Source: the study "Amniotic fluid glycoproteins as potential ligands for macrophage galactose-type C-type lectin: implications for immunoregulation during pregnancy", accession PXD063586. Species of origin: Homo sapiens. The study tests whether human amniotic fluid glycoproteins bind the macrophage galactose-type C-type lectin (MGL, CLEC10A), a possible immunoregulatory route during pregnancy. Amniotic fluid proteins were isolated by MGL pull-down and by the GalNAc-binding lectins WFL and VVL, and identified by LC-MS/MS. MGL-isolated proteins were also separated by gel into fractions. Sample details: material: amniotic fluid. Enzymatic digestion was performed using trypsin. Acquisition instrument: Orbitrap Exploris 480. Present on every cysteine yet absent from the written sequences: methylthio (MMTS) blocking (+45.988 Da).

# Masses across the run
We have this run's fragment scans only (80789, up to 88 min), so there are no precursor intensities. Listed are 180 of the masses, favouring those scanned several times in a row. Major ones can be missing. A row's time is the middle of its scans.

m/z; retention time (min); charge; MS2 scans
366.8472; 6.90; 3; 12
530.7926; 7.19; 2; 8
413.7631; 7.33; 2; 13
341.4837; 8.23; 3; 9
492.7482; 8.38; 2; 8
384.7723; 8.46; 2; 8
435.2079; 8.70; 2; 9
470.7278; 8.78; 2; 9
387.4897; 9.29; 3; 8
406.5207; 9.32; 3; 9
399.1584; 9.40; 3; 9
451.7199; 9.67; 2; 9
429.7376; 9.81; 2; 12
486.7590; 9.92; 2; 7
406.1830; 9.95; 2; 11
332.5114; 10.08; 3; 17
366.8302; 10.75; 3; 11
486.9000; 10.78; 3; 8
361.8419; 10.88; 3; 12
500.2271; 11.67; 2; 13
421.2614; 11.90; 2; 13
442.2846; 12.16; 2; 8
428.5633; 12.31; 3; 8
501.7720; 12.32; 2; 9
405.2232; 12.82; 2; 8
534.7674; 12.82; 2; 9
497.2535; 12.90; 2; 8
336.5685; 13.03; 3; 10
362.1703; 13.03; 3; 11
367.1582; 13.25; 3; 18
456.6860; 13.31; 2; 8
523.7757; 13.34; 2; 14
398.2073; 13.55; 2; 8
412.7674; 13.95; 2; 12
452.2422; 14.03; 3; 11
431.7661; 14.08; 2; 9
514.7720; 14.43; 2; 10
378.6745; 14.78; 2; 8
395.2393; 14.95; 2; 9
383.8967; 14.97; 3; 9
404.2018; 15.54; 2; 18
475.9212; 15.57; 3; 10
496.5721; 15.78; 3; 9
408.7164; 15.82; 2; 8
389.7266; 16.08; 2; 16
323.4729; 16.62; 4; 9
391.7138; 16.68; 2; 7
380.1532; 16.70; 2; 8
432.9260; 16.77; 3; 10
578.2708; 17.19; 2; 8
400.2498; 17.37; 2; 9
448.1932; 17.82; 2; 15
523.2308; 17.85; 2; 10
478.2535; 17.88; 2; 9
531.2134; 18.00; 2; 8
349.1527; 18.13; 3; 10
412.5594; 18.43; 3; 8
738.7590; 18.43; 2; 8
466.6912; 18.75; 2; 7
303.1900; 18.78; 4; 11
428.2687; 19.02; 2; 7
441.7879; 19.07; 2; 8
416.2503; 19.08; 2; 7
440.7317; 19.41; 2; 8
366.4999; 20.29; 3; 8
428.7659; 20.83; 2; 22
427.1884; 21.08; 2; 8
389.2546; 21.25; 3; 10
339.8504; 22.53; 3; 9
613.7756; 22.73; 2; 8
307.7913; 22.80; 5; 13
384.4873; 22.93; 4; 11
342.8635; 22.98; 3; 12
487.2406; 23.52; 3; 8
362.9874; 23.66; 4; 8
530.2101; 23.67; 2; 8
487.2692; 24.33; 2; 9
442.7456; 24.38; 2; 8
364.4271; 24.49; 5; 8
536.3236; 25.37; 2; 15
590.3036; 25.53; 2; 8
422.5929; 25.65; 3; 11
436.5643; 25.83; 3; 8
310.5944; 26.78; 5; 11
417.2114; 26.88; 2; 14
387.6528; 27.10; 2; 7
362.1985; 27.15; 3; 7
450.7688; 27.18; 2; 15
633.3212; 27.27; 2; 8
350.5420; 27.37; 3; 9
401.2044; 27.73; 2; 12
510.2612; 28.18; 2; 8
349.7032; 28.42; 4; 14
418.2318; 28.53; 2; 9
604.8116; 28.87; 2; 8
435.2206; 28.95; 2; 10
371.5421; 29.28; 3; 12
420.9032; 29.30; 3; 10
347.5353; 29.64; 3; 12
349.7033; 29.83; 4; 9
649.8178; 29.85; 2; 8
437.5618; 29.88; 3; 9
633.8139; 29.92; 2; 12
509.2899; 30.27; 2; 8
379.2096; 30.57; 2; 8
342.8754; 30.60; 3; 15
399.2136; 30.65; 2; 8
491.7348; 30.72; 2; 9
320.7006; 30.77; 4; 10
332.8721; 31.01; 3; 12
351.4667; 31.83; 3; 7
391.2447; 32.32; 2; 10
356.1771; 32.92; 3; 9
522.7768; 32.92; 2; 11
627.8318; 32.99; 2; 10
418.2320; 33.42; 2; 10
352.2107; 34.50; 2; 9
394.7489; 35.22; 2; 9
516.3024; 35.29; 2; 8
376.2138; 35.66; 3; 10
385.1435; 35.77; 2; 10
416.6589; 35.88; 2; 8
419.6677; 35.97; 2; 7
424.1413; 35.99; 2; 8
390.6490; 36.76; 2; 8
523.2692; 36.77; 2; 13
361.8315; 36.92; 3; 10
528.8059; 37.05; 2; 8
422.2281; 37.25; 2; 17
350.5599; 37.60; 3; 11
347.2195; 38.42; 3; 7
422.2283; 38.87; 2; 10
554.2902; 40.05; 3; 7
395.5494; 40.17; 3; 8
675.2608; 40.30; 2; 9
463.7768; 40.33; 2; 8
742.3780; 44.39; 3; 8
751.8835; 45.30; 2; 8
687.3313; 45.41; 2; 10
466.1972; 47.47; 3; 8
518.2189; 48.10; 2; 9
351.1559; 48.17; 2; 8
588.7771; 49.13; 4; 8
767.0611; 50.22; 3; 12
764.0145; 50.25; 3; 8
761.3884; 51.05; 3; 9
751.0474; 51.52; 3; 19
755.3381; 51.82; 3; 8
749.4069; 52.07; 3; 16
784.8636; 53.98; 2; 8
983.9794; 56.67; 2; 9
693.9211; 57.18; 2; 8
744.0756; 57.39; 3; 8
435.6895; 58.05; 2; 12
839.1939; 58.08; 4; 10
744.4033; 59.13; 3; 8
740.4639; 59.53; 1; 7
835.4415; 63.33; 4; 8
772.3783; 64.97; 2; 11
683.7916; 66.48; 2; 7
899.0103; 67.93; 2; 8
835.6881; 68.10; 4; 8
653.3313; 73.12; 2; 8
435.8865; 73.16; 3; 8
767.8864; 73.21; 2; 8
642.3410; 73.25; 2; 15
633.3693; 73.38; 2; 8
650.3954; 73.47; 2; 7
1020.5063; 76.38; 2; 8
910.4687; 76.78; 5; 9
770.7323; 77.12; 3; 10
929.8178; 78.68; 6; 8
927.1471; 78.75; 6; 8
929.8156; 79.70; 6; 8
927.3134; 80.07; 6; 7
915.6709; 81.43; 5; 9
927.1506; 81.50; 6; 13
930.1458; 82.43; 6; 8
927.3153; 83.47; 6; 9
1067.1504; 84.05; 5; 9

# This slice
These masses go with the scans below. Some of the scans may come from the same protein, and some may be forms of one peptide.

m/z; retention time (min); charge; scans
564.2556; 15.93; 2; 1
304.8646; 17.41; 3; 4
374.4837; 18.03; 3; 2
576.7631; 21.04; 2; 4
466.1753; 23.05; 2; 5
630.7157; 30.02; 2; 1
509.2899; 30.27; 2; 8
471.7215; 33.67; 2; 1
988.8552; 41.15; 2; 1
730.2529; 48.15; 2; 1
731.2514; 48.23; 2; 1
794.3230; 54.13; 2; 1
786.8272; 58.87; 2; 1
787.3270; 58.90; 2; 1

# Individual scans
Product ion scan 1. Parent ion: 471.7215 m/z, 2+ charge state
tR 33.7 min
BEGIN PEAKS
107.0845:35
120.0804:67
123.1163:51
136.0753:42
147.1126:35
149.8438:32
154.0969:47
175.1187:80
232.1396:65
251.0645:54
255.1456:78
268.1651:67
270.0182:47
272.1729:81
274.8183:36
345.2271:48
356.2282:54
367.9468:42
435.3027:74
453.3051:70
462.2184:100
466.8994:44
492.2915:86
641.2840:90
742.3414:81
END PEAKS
Top hit: QATCFLGR as its M+1 isotope, high, 99%
Explained peaks: 175.1187 is y1; 232.1396 is y2; 345.2271 is y3; 492.2915 is y4; 641.2840 is y5; 742.3414 is y6; 462.2184 is prec-H2O++; 120.0804 is imm(F)

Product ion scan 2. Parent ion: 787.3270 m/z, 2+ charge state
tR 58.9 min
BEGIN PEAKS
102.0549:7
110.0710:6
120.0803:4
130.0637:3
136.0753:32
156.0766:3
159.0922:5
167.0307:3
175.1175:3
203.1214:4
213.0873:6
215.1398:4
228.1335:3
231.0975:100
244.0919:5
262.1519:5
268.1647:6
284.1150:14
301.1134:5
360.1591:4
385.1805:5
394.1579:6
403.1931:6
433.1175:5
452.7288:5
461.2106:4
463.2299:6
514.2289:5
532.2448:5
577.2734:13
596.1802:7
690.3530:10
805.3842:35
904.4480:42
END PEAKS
Top hit: MVETALTPDACYPD as its M+2 isotope, fairly high, 85%; or anything else, very low, 15%
Explained peaks: 231.0975 is y2; 394.1579 is y3; 360.1591 is b3; 461.2106 is b4; 532.2448 is b5; 213.0873 is y2-H2O; 596.1802 is y5-H2O; 514.2289 is b5-H2O; 203.1214 is a2; 215.1398 is internal LT; 102.0549 is imm(E); 136.0753 is imm(Y)

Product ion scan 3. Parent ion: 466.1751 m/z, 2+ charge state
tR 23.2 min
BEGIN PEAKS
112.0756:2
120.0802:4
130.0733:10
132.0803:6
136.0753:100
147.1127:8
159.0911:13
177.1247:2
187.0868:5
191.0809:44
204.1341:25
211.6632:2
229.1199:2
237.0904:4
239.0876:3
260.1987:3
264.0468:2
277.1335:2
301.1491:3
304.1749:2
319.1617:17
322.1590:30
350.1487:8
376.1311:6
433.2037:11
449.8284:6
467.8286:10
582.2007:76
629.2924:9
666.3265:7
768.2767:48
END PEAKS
Top hit: YWCNDGK, high, 99%
Explained peaks: 147.1127 is y1; 204.1341 is y2; 319.1617 is y3; 433.2037 is y4; 582.2007 is y5; 768.2767 is y6; 350.1487 is b2; 301.1491 is y3-H2O; 376.1311 is y6-NH3++; 264.0468 is internal CN; 136.0753 is imm(Y); 159.0911 is imm(W)

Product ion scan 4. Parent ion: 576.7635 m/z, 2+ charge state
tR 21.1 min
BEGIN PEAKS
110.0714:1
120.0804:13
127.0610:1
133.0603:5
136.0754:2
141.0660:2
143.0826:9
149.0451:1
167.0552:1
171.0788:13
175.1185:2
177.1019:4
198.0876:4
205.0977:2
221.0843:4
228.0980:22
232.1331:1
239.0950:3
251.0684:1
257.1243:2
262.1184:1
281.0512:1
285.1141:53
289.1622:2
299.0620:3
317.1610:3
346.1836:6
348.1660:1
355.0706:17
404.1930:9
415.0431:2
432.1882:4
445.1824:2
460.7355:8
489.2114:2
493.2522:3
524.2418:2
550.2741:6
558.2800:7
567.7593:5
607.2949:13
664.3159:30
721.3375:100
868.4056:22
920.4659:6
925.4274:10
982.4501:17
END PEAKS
Top hit: unidentified

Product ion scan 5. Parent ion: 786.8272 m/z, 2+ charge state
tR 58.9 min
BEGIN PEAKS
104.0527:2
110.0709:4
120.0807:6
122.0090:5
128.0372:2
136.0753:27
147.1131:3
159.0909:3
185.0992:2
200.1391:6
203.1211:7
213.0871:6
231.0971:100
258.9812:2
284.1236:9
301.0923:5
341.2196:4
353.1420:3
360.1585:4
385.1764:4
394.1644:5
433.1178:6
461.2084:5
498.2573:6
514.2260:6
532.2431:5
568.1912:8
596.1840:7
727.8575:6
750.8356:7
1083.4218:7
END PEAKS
Top hit: MVETALTPDACYPD as its M+1 isotope, fairly high, 90%
Explained peaks: 231.0971 is y2; 394.1644 is y3; 360.1585 is b3; 461.2084 is b4; 532.2431 is b5; 213.0871 is y2-H2O; 596.1840 is y5-H2O; 203.1211 is a2; 284.1236 is internal PDA; 433.1178 is internal PDAC; 104.0527 is imm(M); 136.0753 is imm(Y)

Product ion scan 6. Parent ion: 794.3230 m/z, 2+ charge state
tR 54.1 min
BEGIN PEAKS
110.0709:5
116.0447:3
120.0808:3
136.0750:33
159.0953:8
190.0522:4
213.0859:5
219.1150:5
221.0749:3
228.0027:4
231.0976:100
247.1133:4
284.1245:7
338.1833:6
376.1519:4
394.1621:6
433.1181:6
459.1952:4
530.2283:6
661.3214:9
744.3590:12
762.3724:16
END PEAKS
Top hit: M[Oxidation]VETALTPDACYPD, fairly high, 90%
Explained peaks: 231.0976 is y2; 394.1621 is y3; 247.1133 is b2; 376.1519 is b3; 661.3214 is b6; 762.3724 is b7; 213.0859 is y2-H2O; 459.1952 is b4-H2O; 530.2283 is b5-H2O; 744.3590 is b7-H2O; 219.1150 is a2; 284.1245 is internal PDA; 433.1181 is internal PDAC; 136.0750 is imm(Y)

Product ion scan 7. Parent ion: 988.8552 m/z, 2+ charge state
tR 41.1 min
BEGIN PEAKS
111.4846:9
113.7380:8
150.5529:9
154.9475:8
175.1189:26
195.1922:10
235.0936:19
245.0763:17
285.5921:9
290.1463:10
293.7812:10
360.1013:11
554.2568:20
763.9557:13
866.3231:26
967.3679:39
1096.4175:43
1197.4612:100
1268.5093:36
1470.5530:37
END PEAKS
Top hit: ICDEDSATETCYTYDR, high, 99%
Explained peaks: 175.1189 is y1; 290.1463 is y2; 554.2568 is y4; 866.3231 is y6; 967.3679 is y7; 1096.4175 is y8; 1197.4612 is y9; 1268.5093 is y10; 1470.5530 is y12; 245.0763 is b2-H2O; 360.1013 is b3-H2O; 235.0936 is a2

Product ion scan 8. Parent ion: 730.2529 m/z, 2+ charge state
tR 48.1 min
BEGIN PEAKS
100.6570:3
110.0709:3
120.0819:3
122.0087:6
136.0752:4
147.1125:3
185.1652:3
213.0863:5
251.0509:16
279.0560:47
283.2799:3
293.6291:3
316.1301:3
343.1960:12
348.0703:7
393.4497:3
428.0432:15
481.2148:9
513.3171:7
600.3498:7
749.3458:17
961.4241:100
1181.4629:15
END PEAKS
Top hit: CECAPDCSGLPAR, high, 99%
Explained peaks: 513.3171 is y5; 600.3498 is y6; 749.3458 is y7; 961.4241 is y9; 481.2148 is y9++; 1181.4629 is y11; 428.0432 is b3; 122.0087 is a1; 251.0509 is a2; 213.0863 is internal PD

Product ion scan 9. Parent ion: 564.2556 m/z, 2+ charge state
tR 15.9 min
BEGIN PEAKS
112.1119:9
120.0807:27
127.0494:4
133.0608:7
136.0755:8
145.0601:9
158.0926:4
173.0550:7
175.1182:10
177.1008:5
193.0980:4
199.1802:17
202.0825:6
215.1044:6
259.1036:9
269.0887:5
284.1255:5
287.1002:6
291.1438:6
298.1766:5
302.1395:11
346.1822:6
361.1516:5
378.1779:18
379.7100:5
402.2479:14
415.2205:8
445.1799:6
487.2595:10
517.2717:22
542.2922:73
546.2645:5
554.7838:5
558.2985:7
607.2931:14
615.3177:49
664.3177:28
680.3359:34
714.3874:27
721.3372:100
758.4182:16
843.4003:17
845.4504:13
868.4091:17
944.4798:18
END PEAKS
Top hit: SGGGCSGSLSLR as its M+1 isotope, low, 60%; or anything else, low, 40%
Explained peaks: 175.1182 is y1; 868.4091 is y8; 145.0601 is b2; 202.0825 is b3; 259.1036 is b4; 158.0926 is y1-NH3; 127.0494 is b2-H2O

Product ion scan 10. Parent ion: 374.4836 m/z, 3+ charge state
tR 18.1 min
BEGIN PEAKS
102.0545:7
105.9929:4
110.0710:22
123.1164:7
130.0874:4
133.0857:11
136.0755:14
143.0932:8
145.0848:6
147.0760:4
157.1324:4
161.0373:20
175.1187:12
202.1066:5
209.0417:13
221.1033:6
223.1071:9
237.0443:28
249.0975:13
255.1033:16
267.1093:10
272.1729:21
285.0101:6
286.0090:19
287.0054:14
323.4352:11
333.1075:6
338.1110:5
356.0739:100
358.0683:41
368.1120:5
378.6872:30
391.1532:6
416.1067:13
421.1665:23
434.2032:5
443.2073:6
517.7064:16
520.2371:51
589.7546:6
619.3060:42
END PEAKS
Top hit: SCEHVVCPR, high, 99%
Explained peaks: 175.1187 is y1; 272.1729 is y2; 421.1665 is y3; 520.2371 is y4; 619.3060 is y5; 378.6872 is y6++; 443.2073 is y7++; 517.7064 is y8++; 434.2032 is y7-H2O++; 209.0417 is a2; 416.1067 is internal CEH; 102.0545 is imm(E); 110.0710 is imm(H)

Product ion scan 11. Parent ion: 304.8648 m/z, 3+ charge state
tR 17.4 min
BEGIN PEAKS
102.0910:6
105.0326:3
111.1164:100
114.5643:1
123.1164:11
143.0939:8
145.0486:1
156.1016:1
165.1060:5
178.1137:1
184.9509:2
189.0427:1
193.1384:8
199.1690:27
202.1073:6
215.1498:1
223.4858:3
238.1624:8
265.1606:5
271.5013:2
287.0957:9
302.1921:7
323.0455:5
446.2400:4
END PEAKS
Top hit: no peptide assigned

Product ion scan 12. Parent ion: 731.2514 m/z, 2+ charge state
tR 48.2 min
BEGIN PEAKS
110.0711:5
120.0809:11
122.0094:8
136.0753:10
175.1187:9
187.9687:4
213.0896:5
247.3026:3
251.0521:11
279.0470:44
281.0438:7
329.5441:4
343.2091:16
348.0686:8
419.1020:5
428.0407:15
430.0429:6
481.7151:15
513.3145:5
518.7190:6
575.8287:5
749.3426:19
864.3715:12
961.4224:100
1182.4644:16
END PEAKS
Top hit: CECAPDCSGLPAR as its M+2 isotope, high, 99%
Explained peaks: 175.1187 is y1; 343.2091 is y3; 513.3145 is y5; 749.3426 is y7; 864.3715 is y8; 961.4224 is y9; 279.0470 is b2; 428.0407 is b3; 122.0094 is a1; 251.0521 is a2

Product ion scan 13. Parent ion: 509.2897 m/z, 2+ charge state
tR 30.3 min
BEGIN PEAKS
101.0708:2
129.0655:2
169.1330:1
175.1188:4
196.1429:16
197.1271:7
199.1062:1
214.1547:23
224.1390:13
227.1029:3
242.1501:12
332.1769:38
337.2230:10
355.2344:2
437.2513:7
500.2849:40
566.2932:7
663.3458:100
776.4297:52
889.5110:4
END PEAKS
Top hit: QLLQMVTGK, low, 55%; or anything else, low, 45%
Explained peaks: 663.3458 is y6; 332.1769 is y6++; 776.4297 is y7; 889.5110 is y8; 242.1501 is b2; 355.2344 is b3; 224.1390 is b2-H2O; 337.2230 is b3-H2O; 101.0708 is a1; 214.1547 is a2; 500.2849 is prec-H2O++

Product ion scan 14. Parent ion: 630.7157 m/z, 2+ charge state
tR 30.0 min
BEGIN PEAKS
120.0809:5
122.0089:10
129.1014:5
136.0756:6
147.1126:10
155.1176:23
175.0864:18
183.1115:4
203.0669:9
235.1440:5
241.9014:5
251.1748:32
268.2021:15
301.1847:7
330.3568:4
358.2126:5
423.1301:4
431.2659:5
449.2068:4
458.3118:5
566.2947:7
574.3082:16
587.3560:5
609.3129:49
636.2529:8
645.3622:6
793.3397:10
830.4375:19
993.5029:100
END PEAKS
Top hit: DSCDGVECGPGK as its M+2 isotope, fairly high, 85%; or anything else, very low, 15%
Explained peaks: 147.1126 is y1; 301.1847 is y3; 358.2126 is y4; 636.2529 is y6; 203.0669 is b2; 129.1014 is y1-H2O

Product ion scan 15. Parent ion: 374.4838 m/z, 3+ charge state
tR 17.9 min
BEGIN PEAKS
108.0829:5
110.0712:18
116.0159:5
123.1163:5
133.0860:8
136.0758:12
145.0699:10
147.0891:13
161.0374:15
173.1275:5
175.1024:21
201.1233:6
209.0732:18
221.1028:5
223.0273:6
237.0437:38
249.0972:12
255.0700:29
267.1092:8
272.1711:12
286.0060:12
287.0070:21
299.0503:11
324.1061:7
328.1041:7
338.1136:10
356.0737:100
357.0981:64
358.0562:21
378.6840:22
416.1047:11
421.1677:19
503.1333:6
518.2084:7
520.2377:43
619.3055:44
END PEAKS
The same precursor as scan 10 and at about the same time. The peaks in common include that scan's y2, y3, y4, y5 and y6++.
Top hit: SCEHVVCPR, high, 99%
Explained peaks: 272.1711 is y2; 421.1677 is y3; 520.2377 is y4; 619.3055 is y5; 378.6840 is y6++; 503.1333 is b4; 416.1047 is internal CEH; 110.0712 is imm(H)

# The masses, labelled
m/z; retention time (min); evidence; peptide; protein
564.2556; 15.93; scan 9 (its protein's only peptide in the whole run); SGGGCSGSLSLR as its M+1 isotope (uncertain); DDX12P, if the peptide is right (rests on one peptide)
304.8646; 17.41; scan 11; unknown; -
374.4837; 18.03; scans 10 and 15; SCEHVVCPR; FSTL3
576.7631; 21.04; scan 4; unknown; -
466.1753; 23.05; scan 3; YWCNDGK; LYZ
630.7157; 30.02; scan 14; DSCDGVECGPGK as its M+2 isotope; FSTL3
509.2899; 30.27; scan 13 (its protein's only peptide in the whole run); QLLQMVTGK (uncertain); SENP1, if the peptide is right (rests on one peptide)
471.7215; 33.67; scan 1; QATCFLGR as its M+1 isotope; FSTL3
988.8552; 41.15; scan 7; ICDEDSATETCYTYDR; JCHAIN
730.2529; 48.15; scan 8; CECAPDCSGLPAR; FSTL3
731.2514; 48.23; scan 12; CECAPDCSGLPAR as its M+2 isotope; FSTL3
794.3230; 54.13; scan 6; M[Oxidation]VETALTPDACYPD; JCHAIN
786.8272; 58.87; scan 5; MVETALTPDACYPD as its M+1 isotope; JCHAIN
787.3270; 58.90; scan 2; MVETALTPDACYPD as its M+2 isotope; JCHAIN

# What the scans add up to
- Scans 1, 8, 10, 12, 14 and 15: 4 peptides of Follistatin-related protein 3 (FSTL3, O95633). These scans cover residues 97-108, 119-131, 170-178 and 226-233 of its 263 residues.
- Scans 2, 5, 6 and 7: 2 peptides of Immunoglobulin J chain (JCHAIN, P01591). These scans cover residues 113-128 and 146-159 of its 159 residues.